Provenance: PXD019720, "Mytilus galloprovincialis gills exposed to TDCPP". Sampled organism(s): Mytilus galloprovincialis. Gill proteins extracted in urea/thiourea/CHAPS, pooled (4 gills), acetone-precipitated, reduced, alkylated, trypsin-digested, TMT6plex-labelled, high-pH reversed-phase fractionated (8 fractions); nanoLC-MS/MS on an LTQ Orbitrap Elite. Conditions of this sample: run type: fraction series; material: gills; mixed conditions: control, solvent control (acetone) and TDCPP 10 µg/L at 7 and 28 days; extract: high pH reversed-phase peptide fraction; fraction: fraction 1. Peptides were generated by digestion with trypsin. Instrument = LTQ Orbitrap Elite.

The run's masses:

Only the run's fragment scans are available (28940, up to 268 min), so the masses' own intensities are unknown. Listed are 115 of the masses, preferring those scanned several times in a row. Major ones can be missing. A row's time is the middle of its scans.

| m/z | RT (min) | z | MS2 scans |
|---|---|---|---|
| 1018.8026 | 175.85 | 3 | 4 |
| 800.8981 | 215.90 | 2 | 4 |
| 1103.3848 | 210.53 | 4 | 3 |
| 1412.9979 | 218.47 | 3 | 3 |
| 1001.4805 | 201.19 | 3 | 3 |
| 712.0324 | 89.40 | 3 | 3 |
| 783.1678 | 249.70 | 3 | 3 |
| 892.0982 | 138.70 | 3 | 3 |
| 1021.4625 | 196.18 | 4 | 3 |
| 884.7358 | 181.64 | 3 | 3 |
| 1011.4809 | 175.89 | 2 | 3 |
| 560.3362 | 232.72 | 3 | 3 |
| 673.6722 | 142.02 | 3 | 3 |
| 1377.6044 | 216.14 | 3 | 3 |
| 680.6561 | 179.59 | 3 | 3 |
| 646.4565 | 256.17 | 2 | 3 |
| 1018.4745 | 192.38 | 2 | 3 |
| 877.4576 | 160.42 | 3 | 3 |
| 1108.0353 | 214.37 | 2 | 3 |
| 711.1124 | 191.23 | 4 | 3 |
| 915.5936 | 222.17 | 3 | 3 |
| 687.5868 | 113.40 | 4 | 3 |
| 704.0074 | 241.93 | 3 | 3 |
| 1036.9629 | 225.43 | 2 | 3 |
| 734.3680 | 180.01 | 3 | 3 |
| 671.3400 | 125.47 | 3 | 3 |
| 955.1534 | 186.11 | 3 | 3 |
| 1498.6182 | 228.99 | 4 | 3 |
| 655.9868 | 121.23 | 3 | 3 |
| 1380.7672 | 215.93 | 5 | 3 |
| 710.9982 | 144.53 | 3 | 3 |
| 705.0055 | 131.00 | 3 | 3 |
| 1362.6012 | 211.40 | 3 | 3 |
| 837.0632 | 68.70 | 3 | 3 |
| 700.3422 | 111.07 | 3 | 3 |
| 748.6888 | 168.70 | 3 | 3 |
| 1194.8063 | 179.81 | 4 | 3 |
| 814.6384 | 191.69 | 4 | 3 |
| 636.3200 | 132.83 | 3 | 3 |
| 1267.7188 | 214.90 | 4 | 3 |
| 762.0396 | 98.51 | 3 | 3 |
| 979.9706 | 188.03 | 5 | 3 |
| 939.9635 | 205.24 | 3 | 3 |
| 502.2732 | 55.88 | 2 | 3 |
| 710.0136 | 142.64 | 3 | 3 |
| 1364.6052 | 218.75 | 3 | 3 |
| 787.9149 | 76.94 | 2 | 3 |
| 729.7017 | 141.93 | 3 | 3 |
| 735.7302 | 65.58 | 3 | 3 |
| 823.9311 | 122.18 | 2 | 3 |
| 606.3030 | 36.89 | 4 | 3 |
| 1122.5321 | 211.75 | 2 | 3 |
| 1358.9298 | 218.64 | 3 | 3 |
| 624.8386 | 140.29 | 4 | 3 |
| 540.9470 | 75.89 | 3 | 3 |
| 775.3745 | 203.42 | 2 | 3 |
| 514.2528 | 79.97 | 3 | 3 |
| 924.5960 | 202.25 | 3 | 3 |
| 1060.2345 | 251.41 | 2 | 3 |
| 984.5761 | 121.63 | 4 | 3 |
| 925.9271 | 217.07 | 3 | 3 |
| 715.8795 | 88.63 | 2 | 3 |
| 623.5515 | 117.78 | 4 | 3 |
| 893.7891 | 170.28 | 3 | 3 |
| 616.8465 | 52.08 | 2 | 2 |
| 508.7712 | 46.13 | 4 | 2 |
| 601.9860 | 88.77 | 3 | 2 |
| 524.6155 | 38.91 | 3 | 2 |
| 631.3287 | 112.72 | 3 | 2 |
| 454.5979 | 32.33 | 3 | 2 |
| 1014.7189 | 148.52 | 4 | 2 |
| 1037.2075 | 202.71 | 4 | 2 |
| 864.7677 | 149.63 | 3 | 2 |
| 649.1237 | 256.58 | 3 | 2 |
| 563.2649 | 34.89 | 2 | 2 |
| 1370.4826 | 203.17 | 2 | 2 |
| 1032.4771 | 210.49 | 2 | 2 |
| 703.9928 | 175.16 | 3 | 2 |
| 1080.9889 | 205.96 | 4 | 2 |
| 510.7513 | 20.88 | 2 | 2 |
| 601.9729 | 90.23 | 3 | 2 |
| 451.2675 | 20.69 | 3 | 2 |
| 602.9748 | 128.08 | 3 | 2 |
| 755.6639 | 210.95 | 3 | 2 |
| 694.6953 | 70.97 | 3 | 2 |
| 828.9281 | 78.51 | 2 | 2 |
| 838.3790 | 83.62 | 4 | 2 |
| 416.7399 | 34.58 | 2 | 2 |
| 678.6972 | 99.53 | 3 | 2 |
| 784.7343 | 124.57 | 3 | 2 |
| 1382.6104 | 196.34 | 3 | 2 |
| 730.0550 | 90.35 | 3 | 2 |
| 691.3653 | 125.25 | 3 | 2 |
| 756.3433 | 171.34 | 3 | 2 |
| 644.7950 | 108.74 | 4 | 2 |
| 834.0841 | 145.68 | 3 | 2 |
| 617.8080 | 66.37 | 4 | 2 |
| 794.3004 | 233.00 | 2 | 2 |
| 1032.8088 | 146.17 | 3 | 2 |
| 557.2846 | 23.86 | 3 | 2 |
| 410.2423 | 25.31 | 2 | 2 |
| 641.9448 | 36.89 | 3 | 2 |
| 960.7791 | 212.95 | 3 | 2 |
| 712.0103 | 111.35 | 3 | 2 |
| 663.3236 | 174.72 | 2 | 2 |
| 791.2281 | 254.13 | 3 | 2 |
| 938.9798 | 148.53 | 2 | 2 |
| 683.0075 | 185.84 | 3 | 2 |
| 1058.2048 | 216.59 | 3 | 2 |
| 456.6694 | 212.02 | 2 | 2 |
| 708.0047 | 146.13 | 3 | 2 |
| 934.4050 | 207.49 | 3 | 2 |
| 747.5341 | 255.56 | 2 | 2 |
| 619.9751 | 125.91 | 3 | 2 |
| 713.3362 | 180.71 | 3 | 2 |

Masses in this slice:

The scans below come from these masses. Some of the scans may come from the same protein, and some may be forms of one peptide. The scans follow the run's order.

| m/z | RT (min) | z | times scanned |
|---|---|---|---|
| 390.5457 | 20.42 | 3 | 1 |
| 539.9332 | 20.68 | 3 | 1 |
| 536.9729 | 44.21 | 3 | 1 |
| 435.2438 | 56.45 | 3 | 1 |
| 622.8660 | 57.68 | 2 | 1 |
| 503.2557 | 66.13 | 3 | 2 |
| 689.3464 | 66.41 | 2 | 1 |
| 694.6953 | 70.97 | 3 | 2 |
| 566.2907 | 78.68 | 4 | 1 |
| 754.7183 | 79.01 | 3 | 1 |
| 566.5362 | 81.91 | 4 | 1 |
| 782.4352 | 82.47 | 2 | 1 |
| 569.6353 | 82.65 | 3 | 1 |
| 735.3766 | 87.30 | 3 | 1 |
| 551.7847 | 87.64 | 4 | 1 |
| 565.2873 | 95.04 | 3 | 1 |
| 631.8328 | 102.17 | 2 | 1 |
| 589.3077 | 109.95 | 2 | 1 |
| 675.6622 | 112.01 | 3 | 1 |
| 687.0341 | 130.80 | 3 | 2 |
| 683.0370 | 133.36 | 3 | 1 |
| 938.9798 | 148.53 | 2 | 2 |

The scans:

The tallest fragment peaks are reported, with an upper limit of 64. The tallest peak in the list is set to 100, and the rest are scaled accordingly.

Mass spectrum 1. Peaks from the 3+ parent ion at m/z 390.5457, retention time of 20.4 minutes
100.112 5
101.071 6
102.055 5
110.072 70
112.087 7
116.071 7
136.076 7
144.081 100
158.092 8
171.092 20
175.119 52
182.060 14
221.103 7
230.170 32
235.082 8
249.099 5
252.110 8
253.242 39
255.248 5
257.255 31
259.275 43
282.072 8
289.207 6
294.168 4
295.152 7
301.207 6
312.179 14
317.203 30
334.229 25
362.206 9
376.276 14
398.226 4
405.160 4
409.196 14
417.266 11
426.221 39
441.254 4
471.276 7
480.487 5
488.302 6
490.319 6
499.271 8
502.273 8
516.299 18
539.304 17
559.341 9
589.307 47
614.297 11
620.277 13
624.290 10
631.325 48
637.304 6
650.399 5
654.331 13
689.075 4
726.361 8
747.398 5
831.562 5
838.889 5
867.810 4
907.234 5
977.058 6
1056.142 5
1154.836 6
First choice: [+229.1629]-SQADINHR (secure, 99%)
Source protein: dynamin GTPase (MGAL_10B014411, A0A8B6E6Z9)
Fragment matches:
175.12 → y1
312.18 → y2
426.22 → y3
539.30 → y4
654.33 → y5
317.20 → b1
516.30 → b3
631.33 → b4
158.09 → y1-NH3
294.17 → y2-H2O
295.15 → y2-NH3
409.20 → y3-NH3
637.30 → y5-NH3
499.27 → b3-NH3
614.30 → b4-NH3
289.21 → a1
417.27 → a2
488.30 → a3
101.07 → imm Q
110.07 → imm H
112.09 → imm R-NH3
230.17 → cleaved tag

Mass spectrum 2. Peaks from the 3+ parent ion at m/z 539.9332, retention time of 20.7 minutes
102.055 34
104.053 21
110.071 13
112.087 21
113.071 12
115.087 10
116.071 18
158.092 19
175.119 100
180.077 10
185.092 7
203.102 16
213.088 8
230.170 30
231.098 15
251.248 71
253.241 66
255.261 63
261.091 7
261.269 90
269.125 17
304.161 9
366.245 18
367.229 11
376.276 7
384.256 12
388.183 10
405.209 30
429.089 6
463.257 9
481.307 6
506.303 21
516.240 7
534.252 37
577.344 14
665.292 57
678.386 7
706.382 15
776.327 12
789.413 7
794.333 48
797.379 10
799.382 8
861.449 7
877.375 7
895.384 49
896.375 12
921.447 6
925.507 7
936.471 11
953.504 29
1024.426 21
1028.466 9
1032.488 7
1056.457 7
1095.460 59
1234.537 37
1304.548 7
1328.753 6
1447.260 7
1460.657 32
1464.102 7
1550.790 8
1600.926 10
First choice: [+229.1629]-HRAETEMETER (secure, 99%)
Source protein: Rootletin (MGAL_10B045041, A0A8B6DSH5)
Fragment matches:
175.12 → y1
304.16 → y2
405.21 → y3
534.25 → y4
665.29 → y5
794.33 → y6
895.38 → y7
1024.43 → y8
1095.46 → y9
367.23 → b1
953.50 → b6
158.09 → y1-NH3
388.18 → y3-NH3
516.24 → y4-H2O
776.33 → y6-H2O
877.38 → y7-H2O
1234.54 → y10-NH3
506.30 → b2-NH3
577.34 → b3-NH3
706.38 → b4-NH3
936.47 → b6-NH3
925.51 → a6
203.10 → int(ET-CO)
213.09 → int(ET-H2O)
231.10 → int(ET)
261.09 → int(EM)
102.06 → imm E
104.05 → imm M
110.07 → imm H
112.09 → imm R-NH3
230.17 → cleaved tag

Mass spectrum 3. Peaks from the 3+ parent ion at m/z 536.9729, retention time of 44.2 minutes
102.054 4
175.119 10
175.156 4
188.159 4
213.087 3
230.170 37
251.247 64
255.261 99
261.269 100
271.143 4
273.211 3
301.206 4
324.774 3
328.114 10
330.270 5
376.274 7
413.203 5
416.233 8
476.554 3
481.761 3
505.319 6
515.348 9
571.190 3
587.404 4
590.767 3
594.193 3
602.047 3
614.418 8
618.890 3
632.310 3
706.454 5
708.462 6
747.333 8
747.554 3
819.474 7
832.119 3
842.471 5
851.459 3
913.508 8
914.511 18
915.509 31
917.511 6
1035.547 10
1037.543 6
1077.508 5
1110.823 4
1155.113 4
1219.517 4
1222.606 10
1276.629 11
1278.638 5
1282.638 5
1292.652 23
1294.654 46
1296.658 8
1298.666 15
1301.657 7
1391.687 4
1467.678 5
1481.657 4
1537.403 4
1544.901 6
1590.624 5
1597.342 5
First choice: [+229.1629]-ADSEDK[+229.1629]EK[+229.1629] (probable, 85%)
Source protein: Nucleosome assembly protein 1-like 1 (MGAL_10B091183, A0A8B6DP34)
Fragment matches:
376.27 → y1
505.32 → y2
301.21 → b1
416.23 → b2
632.31 → b4
747.33 → b5
273.21 → a1
102.05 → imm E
230.17 → cleaved tag

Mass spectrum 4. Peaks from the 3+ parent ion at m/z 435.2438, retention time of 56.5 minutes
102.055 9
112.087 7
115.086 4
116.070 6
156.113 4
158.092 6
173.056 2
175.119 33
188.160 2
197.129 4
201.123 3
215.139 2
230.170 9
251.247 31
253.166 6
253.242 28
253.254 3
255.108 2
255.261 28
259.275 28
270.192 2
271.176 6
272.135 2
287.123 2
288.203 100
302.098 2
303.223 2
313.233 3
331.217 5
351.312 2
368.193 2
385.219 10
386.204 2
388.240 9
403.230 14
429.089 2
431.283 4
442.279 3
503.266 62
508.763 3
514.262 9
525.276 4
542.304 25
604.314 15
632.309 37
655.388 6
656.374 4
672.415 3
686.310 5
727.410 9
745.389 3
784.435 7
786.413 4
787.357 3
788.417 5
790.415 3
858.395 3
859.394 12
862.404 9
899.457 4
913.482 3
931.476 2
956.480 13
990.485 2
First choice: [+229.1629]-TGDEIRDIR (secure, 99%)
Source protein: Rootletin (MGAL_10B045041, A0A8B6DSH5)
Fragment matches:
175.12 → y1
288.20 → y2
403.23 → y3
672.42 → y5
331.22 → b1
388.24 → b2
503.27 → b3
632.31 → b4
745.39 → b5
508.76 → b7++
158.09 → y1-NH3
270.19 → y2-H2O
271.18 → y2-NH3
385.22 → y3-H2O
386.20 → y3-NH3
542.30 → y4-NH3
655.39 → y5-NH3
784.44 → y6-NH3
899.46 → y7-NH3
956.48 → y8-NH3
303.22 → a1
604.31 → a4
173.06 → int(GD)
272.14 → int(RD)
302.10 → int(GDE)
514.26 → int(DEIR)
102.06 → imm E
112.09 → imm R-NH3
230.17 → cleaved tag

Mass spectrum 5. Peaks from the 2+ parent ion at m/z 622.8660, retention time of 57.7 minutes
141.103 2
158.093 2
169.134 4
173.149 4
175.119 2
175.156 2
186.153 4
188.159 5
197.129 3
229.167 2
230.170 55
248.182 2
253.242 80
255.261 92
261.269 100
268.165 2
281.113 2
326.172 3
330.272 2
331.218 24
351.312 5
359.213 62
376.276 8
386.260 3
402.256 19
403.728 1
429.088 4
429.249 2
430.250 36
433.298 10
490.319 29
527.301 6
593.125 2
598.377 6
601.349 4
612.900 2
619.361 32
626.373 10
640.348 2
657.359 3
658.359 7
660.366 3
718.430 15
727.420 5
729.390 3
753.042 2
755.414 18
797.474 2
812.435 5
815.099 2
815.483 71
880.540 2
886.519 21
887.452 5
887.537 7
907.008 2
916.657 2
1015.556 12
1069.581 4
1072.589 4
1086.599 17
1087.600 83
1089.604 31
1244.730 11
First choice: [+229.1629]-EAPVENK[+229.1629] (secure, 99%)
Source protein: JmjC domain-containing protein (MGAL_10B081135, A0A8B6BTR0)
Fragment matches:
376.28 → y1
490.32 → y2
619.36 → y3
718.43 → y4
815.48 → y5
886.52 → y6
359.21 → b1
430.25 → b2
527.30 → b3
626.37 → b4
755.41 → b5
601.35 → y3-H2O
797.47 → y5-H2O
331.22 → a1
402.26 → a2
598.38 → a4
727.42 → a5
1244.73 → precursor
268.17 → int(APV)
326.17 → int(PVE)
230.17 → cleaved tag

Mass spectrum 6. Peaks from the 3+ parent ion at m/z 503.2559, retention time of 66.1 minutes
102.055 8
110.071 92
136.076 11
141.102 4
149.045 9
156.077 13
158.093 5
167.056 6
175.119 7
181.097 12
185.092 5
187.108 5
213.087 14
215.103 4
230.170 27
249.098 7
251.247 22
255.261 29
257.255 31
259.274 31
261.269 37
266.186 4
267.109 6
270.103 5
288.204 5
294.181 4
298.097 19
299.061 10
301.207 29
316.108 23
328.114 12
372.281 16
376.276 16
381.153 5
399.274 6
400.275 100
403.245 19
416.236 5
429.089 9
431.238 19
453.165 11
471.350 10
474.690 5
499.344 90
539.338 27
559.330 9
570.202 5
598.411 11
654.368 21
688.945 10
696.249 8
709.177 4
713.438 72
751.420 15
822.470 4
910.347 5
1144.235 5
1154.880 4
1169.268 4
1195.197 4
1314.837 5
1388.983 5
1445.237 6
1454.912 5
First choice: [+229.1629]-AVVVDVNEHC[+57.0215]H (secure, 99%)
Source protein: Copper transport protein (MGAL_10B082559, A0A8B6EES3)
Fragment matches:
156.08 → y1
316.11 → y2
453.17 → y3
696.25 → y5
910.35 → y7
301.21 → b1
400.28 → b2
499.34 → b3
598.41 → b4
713.44 → b5
298.10 → y2-H2O
372.28 → a2
471.35 → a3
187.11 → int(VD-CO)
215.10 → int(VD)
249.10 → int(EH-H2O)
267.11 → int(EH)
381.15 → int(NEH)
102.06 → imm E
110.07 → imm H
230.17 → cleaved tag

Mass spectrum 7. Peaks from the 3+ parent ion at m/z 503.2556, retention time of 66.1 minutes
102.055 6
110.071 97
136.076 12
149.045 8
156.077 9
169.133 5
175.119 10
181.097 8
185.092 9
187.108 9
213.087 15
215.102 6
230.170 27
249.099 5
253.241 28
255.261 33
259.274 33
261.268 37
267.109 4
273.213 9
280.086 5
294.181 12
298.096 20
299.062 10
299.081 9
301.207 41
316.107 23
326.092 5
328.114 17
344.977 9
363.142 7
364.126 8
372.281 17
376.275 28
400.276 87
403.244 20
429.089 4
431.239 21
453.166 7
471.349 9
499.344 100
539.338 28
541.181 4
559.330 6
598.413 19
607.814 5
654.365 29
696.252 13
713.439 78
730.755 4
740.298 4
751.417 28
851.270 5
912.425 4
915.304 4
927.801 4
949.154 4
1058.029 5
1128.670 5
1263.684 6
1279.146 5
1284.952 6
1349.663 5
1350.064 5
The same precursor as scan 6 and at about the same time. The peaks in common include that scan's b2, b3, b4, b5, y1, y2, y3 and y5.
First choice: [+229.1629]-AVVVDVNEHC[+57.0215]H (secure, 99%)
Source protein: Copper transport protein (MGAL_10B082559, A0A8B6EES3)
Fragment matches:
156.08 → y1
316.11 → y2
453.17 → y3
696.25 → y5
301.21 → b1
400.28 → b2
499.34 → b3
598.41 → b4
713.44 → b5
298.10 → y2-H2O
273.21 → a1
372.28 → a2
471.35 → a3
187.11 → int(VD-CO)
215.10 → int(VD)
249.10 → int(EH-H2O)
267.11 → int(EH)
541.18 → int(NEHC[+57.0215])
102.06 → imm E
110.07 → imm H
230.17 → cleaved tag

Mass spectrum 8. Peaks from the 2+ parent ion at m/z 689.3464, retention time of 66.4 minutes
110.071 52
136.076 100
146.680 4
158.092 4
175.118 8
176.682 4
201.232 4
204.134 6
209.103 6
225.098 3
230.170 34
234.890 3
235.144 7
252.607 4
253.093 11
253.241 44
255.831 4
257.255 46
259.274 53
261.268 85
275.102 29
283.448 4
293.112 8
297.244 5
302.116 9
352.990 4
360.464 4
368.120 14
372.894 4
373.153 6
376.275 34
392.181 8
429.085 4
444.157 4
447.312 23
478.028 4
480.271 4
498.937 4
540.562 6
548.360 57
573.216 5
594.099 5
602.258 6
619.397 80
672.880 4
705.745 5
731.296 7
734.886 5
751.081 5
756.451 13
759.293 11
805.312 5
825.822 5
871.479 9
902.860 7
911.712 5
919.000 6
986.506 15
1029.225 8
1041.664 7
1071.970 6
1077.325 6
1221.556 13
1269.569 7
First choice: [+42.0106]-SYVDDHATAK[+229.1629] (secure, 99%)
Source protein: Serine/threonine-protein phosphatase (MGAL_10B063881, A0A8B6HGT0)
Fragment matches:
376.28 → y1
447.31 → y2
548.36 → y3
619.40 → y4
756.45 → y5
871.48 → y6
986.51 → y7
293.11 → b2
392.18 → b3
759.29 → b6
275.10 → b2-H2O
731.30 → a6
209.10 → int(HA)
225.10 → int(DH-CO)
253.09 → int(DH)
368.12 → int(DDH)
110.07 → imm H
136.08 → imm Y
230.17 → cleaved tag

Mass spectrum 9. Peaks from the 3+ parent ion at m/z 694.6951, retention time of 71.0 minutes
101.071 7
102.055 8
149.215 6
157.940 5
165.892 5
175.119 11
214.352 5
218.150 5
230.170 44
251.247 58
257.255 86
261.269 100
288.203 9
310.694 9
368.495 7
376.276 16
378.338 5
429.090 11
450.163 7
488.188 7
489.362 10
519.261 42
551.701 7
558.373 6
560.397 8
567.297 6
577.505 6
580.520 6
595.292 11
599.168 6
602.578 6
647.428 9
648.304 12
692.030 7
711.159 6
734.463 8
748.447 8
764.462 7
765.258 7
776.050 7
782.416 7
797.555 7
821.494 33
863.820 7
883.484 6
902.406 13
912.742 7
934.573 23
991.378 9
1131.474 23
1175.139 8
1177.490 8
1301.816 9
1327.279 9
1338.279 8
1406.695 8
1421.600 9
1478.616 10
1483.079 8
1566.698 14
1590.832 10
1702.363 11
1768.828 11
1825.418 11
First choice: [+229.1629]-SSDERDNDISSSAIK[+229.1629] (secure, 99%)
Source protein: Phosphoinositide phospholipase C (MGAL_10B076916, A0A8B6EKP0)
Fragment matches:
376.28 → y1
489.36 → y2
560.40 → y3
647.43 → y4
734.46 → y5
821.49 → y6
934.57 → y7
782.42 → y12++
519.26 → b3
648.30 → b4
902.41 → b6-NH3
1131.47 → b8-NH3
102.06 → imm E
230.17 → cleaved tag

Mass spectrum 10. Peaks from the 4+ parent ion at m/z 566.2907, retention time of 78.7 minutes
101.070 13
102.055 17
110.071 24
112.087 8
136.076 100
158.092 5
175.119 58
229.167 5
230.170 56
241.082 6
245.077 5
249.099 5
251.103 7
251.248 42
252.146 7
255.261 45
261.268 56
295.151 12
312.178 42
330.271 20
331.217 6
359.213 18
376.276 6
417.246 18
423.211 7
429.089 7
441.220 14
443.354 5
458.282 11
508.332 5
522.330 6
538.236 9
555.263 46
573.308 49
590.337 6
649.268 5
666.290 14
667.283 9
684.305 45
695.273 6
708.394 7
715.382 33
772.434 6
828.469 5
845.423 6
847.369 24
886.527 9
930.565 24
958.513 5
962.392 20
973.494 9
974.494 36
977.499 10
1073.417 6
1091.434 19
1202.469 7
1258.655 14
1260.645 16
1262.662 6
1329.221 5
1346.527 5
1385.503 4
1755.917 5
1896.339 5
First choice: [+229.1629]-EVDK[+229.1629]IQEDYENEHR (secure, 99%)
Source protein: Tropomyosin (MGAL_10B038529, A0A8B6F4Z9)
Fragment matches:
175.12 → y1
312.18 → y2
441.22 → y3
555.26 → y4
684.31 → y5
847.37 → y6
962.39 → y7
1091.43 → y8
845.42 → y11++
359.21 → b1
458.28 → b2
573.31 → b3
930.57 → b4
522.33 → b5++
708.39 → b8++
158.09 → y1-NH3
295.15 → y2-NH3
423.21 → y3-H2O
538.24 → y4-NH3
666.29 → y5-H2O
667.28 → y5-NH3
1202.47 → y9-NH3
331.22 → a1
245.08 → int(ED)
101.07 → imm Q
102.06 → imm E
110.07 → imm H
112.09 → imm R-NH3
136.08 → imm Y
230.17 → cleaved tag

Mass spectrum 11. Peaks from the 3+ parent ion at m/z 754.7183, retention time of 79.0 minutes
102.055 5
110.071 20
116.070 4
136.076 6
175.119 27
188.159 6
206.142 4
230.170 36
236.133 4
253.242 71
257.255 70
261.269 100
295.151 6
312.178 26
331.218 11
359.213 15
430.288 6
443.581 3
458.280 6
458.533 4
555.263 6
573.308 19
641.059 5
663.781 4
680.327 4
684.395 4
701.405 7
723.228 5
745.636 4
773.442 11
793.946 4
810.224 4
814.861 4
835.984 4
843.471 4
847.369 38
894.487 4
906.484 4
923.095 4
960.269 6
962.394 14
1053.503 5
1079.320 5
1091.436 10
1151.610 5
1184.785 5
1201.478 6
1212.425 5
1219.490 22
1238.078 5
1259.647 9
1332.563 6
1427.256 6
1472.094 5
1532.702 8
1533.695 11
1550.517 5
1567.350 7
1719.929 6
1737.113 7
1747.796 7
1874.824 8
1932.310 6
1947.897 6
Same neutral mass as scan 10, at another charge and at about the same time. Recurring here: scan 10's b2, b3, y1, y2, y4, y6, y7 and y8.
First choice: [+229.1629]-EVDK[+229.1629]IQEDYENEHR (secure, 99%)
Source protein: Tropomyosin (MGAL_10B038529, A0A8B6F4Z9)
Fragment matches:
175.12 → y1
312.18 → y2
555.26 → y4
847.37 → y6
962.39 → y7
1091.44 → y8
1219.49 → y9
359.21 → b1
458.28 → b2
573.31 → b3
295.15 → y2-NH3
1201.48 → y9-H2O
331.22 → a1
430.29 → a2
102.06 → imm E
110.07 → imm H
136.08 → imm Y
230.17 → cleaved tag

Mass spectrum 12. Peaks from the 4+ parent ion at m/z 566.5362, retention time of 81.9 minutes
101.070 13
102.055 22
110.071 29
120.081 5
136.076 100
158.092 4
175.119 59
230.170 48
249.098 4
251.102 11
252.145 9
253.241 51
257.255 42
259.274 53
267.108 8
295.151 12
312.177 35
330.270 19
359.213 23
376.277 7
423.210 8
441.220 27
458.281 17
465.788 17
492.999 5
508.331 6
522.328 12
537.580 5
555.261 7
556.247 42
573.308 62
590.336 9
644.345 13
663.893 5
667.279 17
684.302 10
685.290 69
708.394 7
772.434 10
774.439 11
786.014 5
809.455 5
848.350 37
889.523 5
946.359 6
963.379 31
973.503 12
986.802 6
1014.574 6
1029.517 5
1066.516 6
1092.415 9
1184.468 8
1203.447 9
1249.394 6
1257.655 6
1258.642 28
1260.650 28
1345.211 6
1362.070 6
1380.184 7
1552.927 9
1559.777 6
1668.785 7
Against scan 10, this peptide measures about 0.98 Da heavier. Recurring here: that scan's b1, b2, b3, b5++, b8++, y1, y2 and y3. Moved by the same mass: scan 10's y4 to 556.25, y5 to 685.29, y6 to 848.35, y7 to 963.38, y8 to 1092.42.
First choice: [+229.1629]-EVDK[+229.1629]IQEDYEN[+0.9840]EHR (secure, 99%)
Source protein: Tropomyosin (MGAL_10B038529, A0A8B6F4Z9)
Fragment matches:
175.12 → y1
312.18 → y2
441.22 → y3
556.25 → y4
685.29 → y5
848.35 → y6
963.38 → y7
1092.42 → y8
667.28 → y10++
359.21 → b1
458.28 → b2
573.31 → b3
465.79 → b4++
522.33 → b5++
708.39 → b8++
158.09 → y1-NH3
295.15 → y2-NH3
423.21 → y3-H2O
946.36 → y7-NH3
1203.45 → y9-NH3
249.10 → int(EH-H2O)
267.11 → int(EH)
101.07 → imm Q
102.06 → imm E
110.07 → imm H
136.08 → imm Y
230.17 → cleaved tag

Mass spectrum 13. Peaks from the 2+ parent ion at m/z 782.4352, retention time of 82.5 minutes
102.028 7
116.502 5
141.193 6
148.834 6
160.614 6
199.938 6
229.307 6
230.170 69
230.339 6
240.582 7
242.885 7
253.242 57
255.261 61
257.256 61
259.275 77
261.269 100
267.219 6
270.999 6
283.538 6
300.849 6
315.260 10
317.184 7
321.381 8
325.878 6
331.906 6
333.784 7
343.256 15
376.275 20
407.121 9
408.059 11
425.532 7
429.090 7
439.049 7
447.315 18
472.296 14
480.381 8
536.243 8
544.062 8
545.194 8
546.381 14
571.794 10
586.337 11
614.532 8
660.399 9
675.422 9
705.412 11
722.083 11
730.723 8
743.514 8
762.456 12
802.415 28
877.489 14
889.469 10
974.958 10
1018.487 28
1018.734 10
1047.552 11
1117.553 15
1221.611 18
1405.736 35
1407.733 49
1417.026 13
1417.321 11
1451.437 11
First choice: [+229.1629]-IENTDSEVAK[+229.1629] (secure, 99%)
Source protein: Protein kinase domain-containing protein (MGAL_10B061119, A0A8B6EB92)
Fragment matches:
376.28 → y1
447.32 → y2
546.38 → y3
675.42 → y4
762.46 → y5
877.49 → y6
1221.61 → y9
343.26 → b1
472.30 → b2
586.34 → b3
802.42 → b5
1018.49 → b7
1117.55 → b8
315.26 → a1
230.17 → cleaved tag

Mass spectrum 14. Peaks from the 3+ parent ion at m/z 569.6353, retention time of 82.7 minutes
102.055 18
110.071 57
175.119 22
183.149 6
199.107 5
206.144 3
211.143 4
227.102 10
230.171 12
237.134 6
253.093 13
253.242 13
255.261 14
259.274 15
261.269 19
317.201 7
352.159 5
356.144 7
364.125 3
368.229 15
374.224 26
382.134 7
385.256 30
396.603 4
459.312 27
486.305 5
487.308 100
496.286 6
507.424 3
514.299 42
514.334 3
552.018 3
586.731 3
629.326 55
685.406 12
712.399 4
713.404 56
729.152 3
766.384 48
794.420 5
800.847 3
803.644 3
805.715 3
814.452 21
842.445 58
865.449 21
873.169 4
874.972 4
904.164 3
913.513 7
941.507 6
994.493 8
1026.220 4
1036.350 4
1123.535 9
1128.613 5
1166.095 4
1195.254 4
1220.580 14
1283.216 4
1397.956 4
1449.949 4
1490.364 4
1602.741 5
First choice: [+229.1629]-SGLPEEVHDEPIR (secure, 99%)
Source protein: Cilia- and flagella-associated protein 44 (MGAL_10B009366, A0A8B6HGZ8)
Fragment matches:
175.12 → y1
385.26 → y3
514.30 → y4
629.33 → y5
766.38 → y6
865.45 → y7
994.49 → y8
1123.54 → y9
1220.58 → y10
317.20 → b1
374.22 → b2
487.31 → b3
713.40 → b5
842.45 → b6
941.51 → b7
368.23 → y3-NH3
496.29 → y4-H2O
459.31 → a3
685.41 → a5
814.45 → a6
913.51 → a7
183.15 → int(LP-CO)
199.11 → int(PE-CO)
211.14 → int(LP)
227.10 → int(PE)
237.13 → int(VH)
253.09 → int(HD)
352.16 → int(VHD)
356.14 → int(PEE)
364.13 → int(HDE-H2O)
382.13 → int(HDE)
102.06 → imm E
110.07 → imm H
230.17 → cleaved tag

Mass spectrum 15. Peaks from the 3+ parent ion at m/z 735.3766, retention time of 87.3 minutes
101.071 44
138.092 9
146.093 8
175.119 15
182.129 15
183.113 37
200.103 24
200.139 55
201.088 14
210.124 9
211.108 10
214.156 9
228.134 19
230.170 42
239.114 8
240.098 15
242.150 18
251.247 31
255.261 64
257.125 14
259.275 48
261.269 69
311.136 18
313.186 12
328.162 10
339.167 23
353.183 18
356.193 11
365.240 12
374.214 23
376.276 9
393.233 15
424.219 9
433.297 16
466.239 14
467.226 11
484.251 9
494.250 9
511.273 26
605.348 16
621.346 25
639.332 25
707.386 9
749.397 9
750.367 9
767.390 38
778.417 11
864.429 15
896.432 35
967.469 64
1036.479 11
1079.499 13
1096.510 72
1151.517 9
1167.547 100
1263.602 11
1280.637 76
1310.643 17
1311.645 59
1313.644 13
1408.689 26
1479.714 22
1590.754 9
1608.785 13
First choice: QVQQLQAQLAEAEQQHAQR (secure, 99%)
Source protein: Rootletin (MGAL_10B045041, A0A8B6DSH5)
Fragment matches:
175.12 → y1
374.21 → y3
511.27 → y4
639.33 → y5
767.39 → y6
896.43 → y7
967.47 → y8
1096.51 → y9
1167.55 → y10
1280.64 → y11
1408.69 → y12
1479.71 → y13
228.13 → b2
356.19 → b3
484.25 → b4
494.25 → y4-NH3
750.37 → y6-NH3
1263.60 → y11-NH3
1590.75 → y14-NH3
210.12 → b2-H2O
211.11 → b2-NH3
339.17 → b3-NH3
466.24 → b4-H2O
467.23 → b4-NH3
707.39 → b6-H2O
778.42 → b7-H2O
101.07 → a1
200.14 → a2
200.10 → int(QA)
201.09 → int(AE)
214.16 → int(QL-CO)
242.15 → int(QL)
257.13 → int(QQ)
313.19 → int(LQA)
328.16 → int(QAQ)

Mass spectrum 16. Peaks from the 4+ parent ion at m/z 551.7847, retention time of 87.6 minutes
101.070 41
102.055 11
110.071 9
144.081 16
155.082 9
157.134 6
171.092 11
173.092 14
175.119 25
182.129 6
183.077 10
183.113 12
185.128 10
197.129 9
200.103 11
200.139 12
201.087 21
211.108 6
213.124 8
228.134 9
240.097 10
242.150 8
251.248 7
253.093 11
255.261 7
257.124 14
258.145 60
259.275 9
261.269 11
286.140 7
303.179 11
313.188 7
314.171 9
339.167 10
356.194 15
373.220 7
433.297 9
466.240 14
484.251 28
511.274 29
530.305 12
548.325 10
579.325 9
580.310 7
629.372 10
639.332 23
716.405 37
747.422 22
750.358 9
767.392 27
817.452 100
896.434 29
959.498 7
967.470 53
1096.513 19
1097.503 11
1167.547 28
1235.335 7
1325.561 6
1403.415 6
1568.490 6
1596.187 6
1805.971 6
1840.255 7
The same neutral mass as scan 15, in a different charge state and at about the same time. The peaks in common include that scan's y1, y4, y5, y6, y7, y8, y9 and y10.
First choice: QVQQLQAQLAEAEQQHAQR (secure, 99%)
Source protein: Rootletin (MGAL_10B045041, A0A8B6DSH5)
Fragment matches:
175.12 → y1
303.18 → y2
511.27 → y4
639.33 → y5
767.39 → y6
896.43 → y7
967.47 → y8
1096.51 → y9
1167.55 → y10
228.13 → b2
356.19 → b3
484.25 → b4
750.36 → y6-NH3
211.11 → b2-NH3
339.17 → b3-NH3
466.24 → b4-H2O
579.33 → b5-H2O
580.31 → b5-NH3
101.07 → a1
200.14 → a2
157.13 → int(LA-CO)
173.09 → int(AE-CO)
183.08 → int(AE-H2O)
185.13 → int(LA)
200.10 → int(QA)
201.09 → int(AE)
242.15 → int(QL)
257.12 → int(QQ)
313.19 → int(LQA)
314.17 → int(LAE)
102.06 → imm E
110.07 → imm H

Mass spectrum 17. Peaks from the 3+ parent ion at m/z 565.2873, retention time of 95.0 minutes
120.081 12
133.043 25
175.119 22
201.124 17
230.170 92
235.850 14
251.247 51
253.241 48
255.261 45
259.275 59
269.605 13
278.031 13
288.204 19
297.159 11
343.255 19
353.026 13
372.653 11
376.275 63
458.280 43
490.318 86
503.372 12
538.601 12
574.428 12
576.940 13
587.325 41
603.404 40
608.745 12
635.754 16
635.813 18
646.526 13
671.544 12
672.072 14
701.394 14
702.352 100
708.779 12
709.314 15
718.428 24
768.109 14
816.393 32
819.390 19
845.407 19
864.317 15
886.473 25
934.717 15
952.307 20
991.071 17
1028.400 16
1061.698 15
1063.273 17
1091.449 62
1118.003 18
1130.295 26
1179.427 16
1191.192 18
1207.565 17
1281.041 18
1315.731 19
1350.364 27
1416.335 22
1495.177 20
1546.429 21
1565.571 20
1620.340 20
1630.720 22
First choice: [+229.1629]-LDEDNC[+57.0215]DLNK[+229.1629] (secure, 99%)
Source protein: Rootletin (MGAL_10B045041, A0A8B6DSH5)
Fragment matches:
376.28 → y1
490.32 → y2
603.40 → y3
718.43 → y4
343.26 → b1
458.28 → b2
587.33 → b3
702.35 → b4
816.39 → b5
1091.45 → b7
133.04 → imm C(cam)
230.17 → cleaved tag

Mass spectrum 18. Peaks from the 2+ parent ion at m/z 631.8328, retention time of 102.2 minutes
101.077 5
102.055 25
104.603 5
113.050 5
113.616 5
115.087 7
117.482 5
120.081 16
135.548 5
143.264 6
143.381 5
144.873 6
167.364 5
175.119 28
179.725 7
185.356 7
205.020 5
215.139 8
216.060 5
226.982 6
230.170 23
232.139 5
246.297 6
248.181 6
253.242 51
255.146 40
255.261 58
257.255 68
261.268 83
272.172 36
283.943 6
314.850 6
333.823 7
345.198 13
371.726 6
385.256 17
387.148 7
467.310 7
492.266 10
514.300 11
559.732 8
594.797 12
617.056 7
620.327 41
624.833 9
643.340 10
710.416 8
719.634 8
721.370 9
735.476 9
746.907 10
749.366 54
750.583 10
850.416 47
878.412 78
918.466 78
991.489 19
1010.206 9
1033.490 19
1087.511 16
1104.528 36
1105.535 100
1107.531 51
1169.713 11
First choice: [+229.1629]-DFQEEIPR (secure, 99%)
Source protein: Integrin-linked kinase (MGAL_10B056091, A0A8B6DHU9)
Fragment matches:
175.12 → y1
272.17 → y2
385.26 → y3
514.30 → y4
643.34 → y5
918.47 → y7
345.20 → b1
492.27 → b2
620.33 → b3
749.37 → b4
878.41 → b5
991.49 → b6
255.15 → y2-NH3
721.37 → a4
850.42 → a5
387.15 → int(QEE)
102.06 → imm E
120.08 → imm F
230.17 → cleaved tag

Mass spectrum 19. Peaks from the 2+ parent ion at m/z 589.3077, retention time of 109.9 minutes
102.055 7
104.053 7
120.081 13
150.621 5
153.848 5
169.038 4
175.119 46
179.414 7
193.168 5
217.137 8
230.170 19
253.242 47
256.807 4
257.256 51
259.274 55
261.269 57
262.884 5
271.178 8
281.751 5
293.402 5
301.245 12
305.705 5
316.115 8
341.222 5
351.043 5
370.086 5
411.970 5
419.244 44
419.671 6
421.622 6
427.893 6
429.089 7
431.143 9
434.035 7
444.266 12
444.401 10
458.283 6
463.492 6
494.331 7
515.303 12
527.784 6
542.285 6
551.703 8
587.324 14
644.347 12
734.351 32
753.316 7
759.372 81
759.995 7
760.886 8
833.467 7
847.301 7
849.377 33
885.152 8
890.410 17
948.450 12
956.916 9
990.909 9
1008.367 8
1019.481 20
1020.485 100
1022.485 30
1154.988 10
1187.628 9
First choice: [+229.1629]-VDAEDMLR (secure, 99%)
Source protein: Phosphoinositide phospholipase C (MGAL_10B076916, A0A8B6EKP0)
Fragment matches:
175.12 → y1
419.24 → y3
734.35 → y6
849.38 → y7
444.27 → b2
515.30 → b3
644.35 → b4
759.37 → b5
890.41 → b6
271.18 → y2-NH3
301.25 → a1
316.12 → int(DAE)
431.14 → int(DAED)
102.06 → imm E
104.05 → imm M
230.17 → cleaved tag

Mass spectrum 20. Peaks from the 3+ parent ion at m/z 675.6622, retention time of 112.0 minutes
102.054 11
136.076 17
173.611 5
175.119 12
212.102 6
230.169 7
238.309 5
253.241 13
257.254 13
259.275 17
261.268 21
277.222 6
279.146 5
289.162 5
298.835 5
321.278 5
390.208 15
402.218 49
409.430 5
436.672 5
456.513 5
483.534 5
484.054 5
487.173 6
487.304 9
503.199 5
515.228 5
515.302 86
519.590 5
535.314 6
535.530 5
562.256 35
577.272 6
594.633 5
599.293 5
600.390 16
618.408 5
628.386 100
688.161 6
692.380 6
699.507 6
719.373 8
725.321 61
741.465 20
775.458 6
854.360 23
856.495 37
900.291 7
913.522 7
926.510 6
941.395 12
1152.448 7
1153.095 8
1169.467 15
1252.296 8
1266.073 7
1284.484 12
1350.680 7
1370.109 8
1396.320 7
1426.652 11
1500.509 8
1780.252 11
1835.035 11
First choice: [+229.1629]-GDIIIDGGNSEYGDTNR (secure, 99%)
Source protein: 6-phosphogluconate dehydrogenase, decarboxylating (MGAL_10B021916, A0A8B6H4C2)
Fragment matches:
175.12 → y1
289.16 → y2
390.21 → y3
562.26 → y5
725.32 → y6
854.36 → y7
941.40 → y8
402.22 → b2
515.30 → b3
628.39 → b4
741.47 → b5
856.50 → b6
913.52 → b7
1152.45 → y11-NH3
487.30 → a3
600.39 → a4
102.05 → imm E
136.08 → imm Y
230.17 → cleaved tag

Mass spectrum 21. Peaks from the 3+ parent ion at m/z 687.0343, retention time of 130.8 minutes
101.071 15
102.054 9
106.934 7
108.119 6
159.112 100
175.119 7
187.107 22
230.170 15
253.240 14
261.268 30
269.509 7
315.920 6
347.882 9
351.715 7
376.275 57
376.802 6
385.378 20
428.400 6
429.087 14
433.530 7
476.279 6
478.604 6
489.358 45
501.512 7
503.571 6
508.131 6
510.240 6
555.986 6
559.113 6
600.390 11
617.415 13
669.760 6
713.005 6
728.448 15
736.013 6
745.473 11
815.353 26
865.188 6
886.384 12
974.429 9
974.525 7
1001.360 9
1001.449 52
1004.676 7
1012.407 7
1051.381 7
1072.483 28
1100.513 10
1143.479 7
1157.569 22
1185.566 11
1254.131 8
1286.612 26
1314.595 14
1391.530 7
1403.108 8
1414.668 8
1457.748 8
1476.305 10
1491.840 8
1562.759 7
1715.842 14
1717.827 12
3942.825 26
First choice: SVADDERIDALEQQLK[+229.1629] (secure, 99%)
Source protein: Tropomyosin (MGAL_10B038529, A0A8B6F4Z9)
Fragment matches:
376.28 → y1
489.36 → y2
617.42 → y3
745.47 → y4
187.11 → b2
1001.45 → b9
1072.48 → b10
1185.57 → b11
1314.60 → b12
600.39 → y3-NH3
728.45 → y4-NH3
159.11 → a2
1157.57 → a11
1286.61 → a12
101.07 → imm Q
102.05 → imm E
230.17 → cleaved tag

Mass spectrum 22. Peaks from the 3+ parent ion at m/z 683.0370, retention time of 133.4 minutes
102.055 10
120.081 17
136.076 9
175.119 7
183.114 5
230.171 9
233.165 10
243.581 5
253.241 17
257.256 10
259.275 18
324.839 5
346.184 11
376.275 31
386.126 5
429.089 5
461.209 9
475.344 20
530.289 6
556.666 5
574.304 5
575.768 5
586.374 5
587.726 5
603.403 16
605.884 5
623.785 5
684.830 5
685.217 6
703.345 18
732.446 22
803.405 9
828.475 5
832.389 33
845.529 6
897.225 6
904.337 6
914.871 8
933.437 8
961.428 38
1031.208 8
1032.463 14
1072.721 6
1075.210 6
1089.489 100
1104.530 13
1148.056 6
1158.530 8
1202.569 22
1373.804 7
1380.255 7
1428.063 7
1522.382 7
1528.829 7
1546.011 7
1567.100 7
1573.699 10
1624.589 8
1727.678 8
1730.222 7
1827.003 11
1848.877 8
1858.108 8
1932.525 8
First choice: [+229.1629]-TQDEEEAGLLEQVK[+229.1629] (secure, 99%)
Source protein: Exportin-2 (MGAL_10B051738, A0A8B6FRK3)
Fragment matches:
376.28 → y1
475.34 → y2
603.40 → y3
732.45 → y4
845.53 → y5
574.30 → b3
703.35 → b4
832.39 → b5
961.43 → b6
1032.46 → b7
1089.49 → b8
1202.57 → b9
586.37 → y3-NH3
933.44 → a6
102.06 → imm E
230.17 → cleaved tag

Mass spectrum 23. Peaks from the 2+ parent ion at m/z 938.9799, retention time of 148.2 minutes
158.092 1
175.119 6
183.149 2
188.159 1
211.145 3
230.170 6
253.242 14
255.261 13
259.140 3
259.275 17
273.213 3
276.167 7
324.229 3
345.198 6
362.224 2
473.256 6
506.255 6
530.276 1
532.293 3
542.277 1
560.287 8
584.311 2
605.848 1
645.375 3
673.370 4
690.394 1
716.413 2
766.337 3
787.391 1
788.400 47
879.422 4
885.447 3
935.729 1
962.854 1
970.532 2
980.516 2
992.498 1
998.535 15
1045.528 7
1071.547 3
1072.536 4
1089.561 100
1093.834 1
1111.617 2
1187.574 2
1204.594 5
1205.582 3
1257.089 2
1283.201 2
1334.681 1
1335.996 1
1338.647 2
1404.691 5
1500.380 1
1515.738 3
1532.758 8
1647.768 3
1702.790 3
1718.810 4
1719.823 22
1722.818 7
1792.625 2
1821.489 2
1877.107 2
First choice: [+229.1629]-DQSLDPLIMETETR (secure, 99%)
Source protein: Rootletin (MGAL_10B045041, A0A8B6DSH5)
Fragment matches:
175.12 → y1
276.17 → y2
506.26 → y4
766.34 → y6
879.42 → y7
992.50 → y8
1089.56 → y9
1204.59 → y10
1404.69 → y12
1532.76 → y13
345.20 → b1
473.26 → b2
560.29 → b3
673.37 → b4
788.40 → b5
885.45 → b6
998.54 → b7
1111.62 → b8
158.09 → y1-NH3
259.14 → y2-NH3
1071.55 → y9-H2O
1072.54 → y9-NH3
1515.74 → y13-NH3
542.28 → b3-H2O
980.52 → b7-H2O
532.29 → a3
645.38 → a4
183.15 → int(PL-CO)
211.15 → int(PL)
324.23 → int(PLI)
584.31 → int(PLIME)
230.17 → cleaved tag

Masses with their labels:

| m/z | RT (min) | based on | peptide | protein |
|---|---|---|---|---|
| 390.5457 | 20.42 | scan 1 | [+229.1629]-SQADINHR | dynamin GTPase (A0A8B6E6Z9) |
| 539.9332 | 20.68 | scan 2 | [+229.1629]-HRAETEMETER | Rootletin (A0A8B6DSH5) |
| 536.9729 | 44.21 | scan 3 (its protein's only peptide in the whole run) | [+229.1629]-ADSEDK[+229.1629]EK[+229.1629] | Nucleosome assembly protein 1-like 1 (A0A8B6DP34) (rests on one peptide) |
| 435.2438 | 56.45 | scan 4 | [+229.1629]-TGDEIRDIR | Rootletin (A0A8B6DSH5) |
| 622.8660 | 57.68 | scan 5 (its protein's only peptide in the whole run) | [+229.1629]-EAPVENK[+229.1629] | JmjC domain-containing protein (A0A8B6BTR0) (rests on one peptide) |
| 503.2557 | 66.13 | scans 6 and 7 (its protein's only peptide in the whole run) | [+229.1629]-AVVVDVNEHC[+57.0215]H | Copper transport protein (A0A8B6EES3) (rests on one peptide) |
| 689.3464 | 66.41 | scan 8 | [+42.0106]-SYVDDHATAK[+229.1629] | Serine/threonine-protein phosphatase (A0A8B6HGT0) |
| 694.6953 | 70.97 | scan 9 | [+229.1629]-SSDERDNDISSSAIK[+229.1629] | Phosphoinositide phospholipase C (A0A8B6EKP0) |
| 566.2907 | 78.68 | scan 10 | [+229.1629]-EVDK[+229.1629]IQEDYENEHR | Tropomyosin (A0A8B6F4Z9) |
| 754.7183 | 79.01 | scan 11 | [+229.1629]-EVDK[+229.1629]IQEDYENEHR | Tropomyosin (A0A8B6F4Z9) |
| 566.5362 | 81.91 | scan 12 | [+229.1629]-EVDK[+229.1629]IQEDYEN[+0.9840]EHR | Tropomyosin (A0A8B6F4Z9) |
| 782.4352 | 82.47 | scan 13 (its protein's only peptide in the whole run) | [+229.1629]-IENTDSEVAK[+229.1629] | Protein kinase domain-containing protein (A0A8B6EB92) (rests on one peptide) |
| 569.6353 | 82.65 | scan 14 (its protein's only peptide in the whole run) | [+229.1629]-SGLPEEVHDEPIR | Cilia- and flagella-associated protein 44 (A0A8B6HGZ8) (rests on one peptide) |
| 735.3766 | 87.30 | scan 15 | QVQQLQAQLAEAEQQHAQR | Rootletin (A0A8B6DSH5) |
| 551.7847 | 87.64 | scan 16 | QVQQLQAQLAEAEQQHAQR | Rootletin (A0A8B6DSH5) |
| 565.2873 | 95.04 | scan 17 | [+229.1629]-LDEDNC[+57.0215]DLNK[+229.1629] | Rootletin (A0A8B6DSH5) |
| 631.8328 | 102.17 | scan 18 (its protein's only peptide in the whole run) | [+229.1629]-DFQEEIPR | Integrin-linked kinase (A0A8B6DHU9) (rests on one peptide) |
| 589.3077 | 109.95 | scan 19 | [+229.1629]-VDAEDMLR | Phosphoinositide phospholipase C (A0A8B6EKP0) |
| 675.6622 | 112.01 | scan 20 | [+229.1629]-GDIIIDGGNSEYGDTNR | 6-phosphogluconate dehydrogenase, decarboxylating (A0A8B6H4C2) |
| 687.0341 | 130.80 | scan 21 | SVADDERIDALEQQLK[+229.1629] | Tropomyosin (A0A8B6F4Z9) |
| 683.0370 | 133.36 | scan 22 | [+229.1629]-TQDEEEAGLLEQVK[+229.1629] | Exportin-2 (A0A8B6FRK3) |
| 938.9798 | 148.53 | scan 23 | [+229.1629]-DQSLDPLIMETETR | Rootletin (A0A8B6DSH5) |

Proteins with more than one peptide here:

- Scans 2, 4, 15, 16, 17 and 23: 5 peptides of Rootletin (MGAL_10B045041, A0A8B6DSH5). These scans cover residues 13-41, 49-59, 113-121 and 134-147 of its 201 residues.
- Scans 9 and 19: 2 peptides of Phosphoinositide phospholipase C (MGAL_10B076916, A0A8B6EKP0). These scans cover residues 374-388 and 572-579 of its 1321 residues.
- Scans 10, 11, 12 and 21: 2 peptides of Tropomyosin (MGAL_10B038529, A0A8B6F4Z9). These scans cover residues 134-149 and 252-265 of its 284 residues.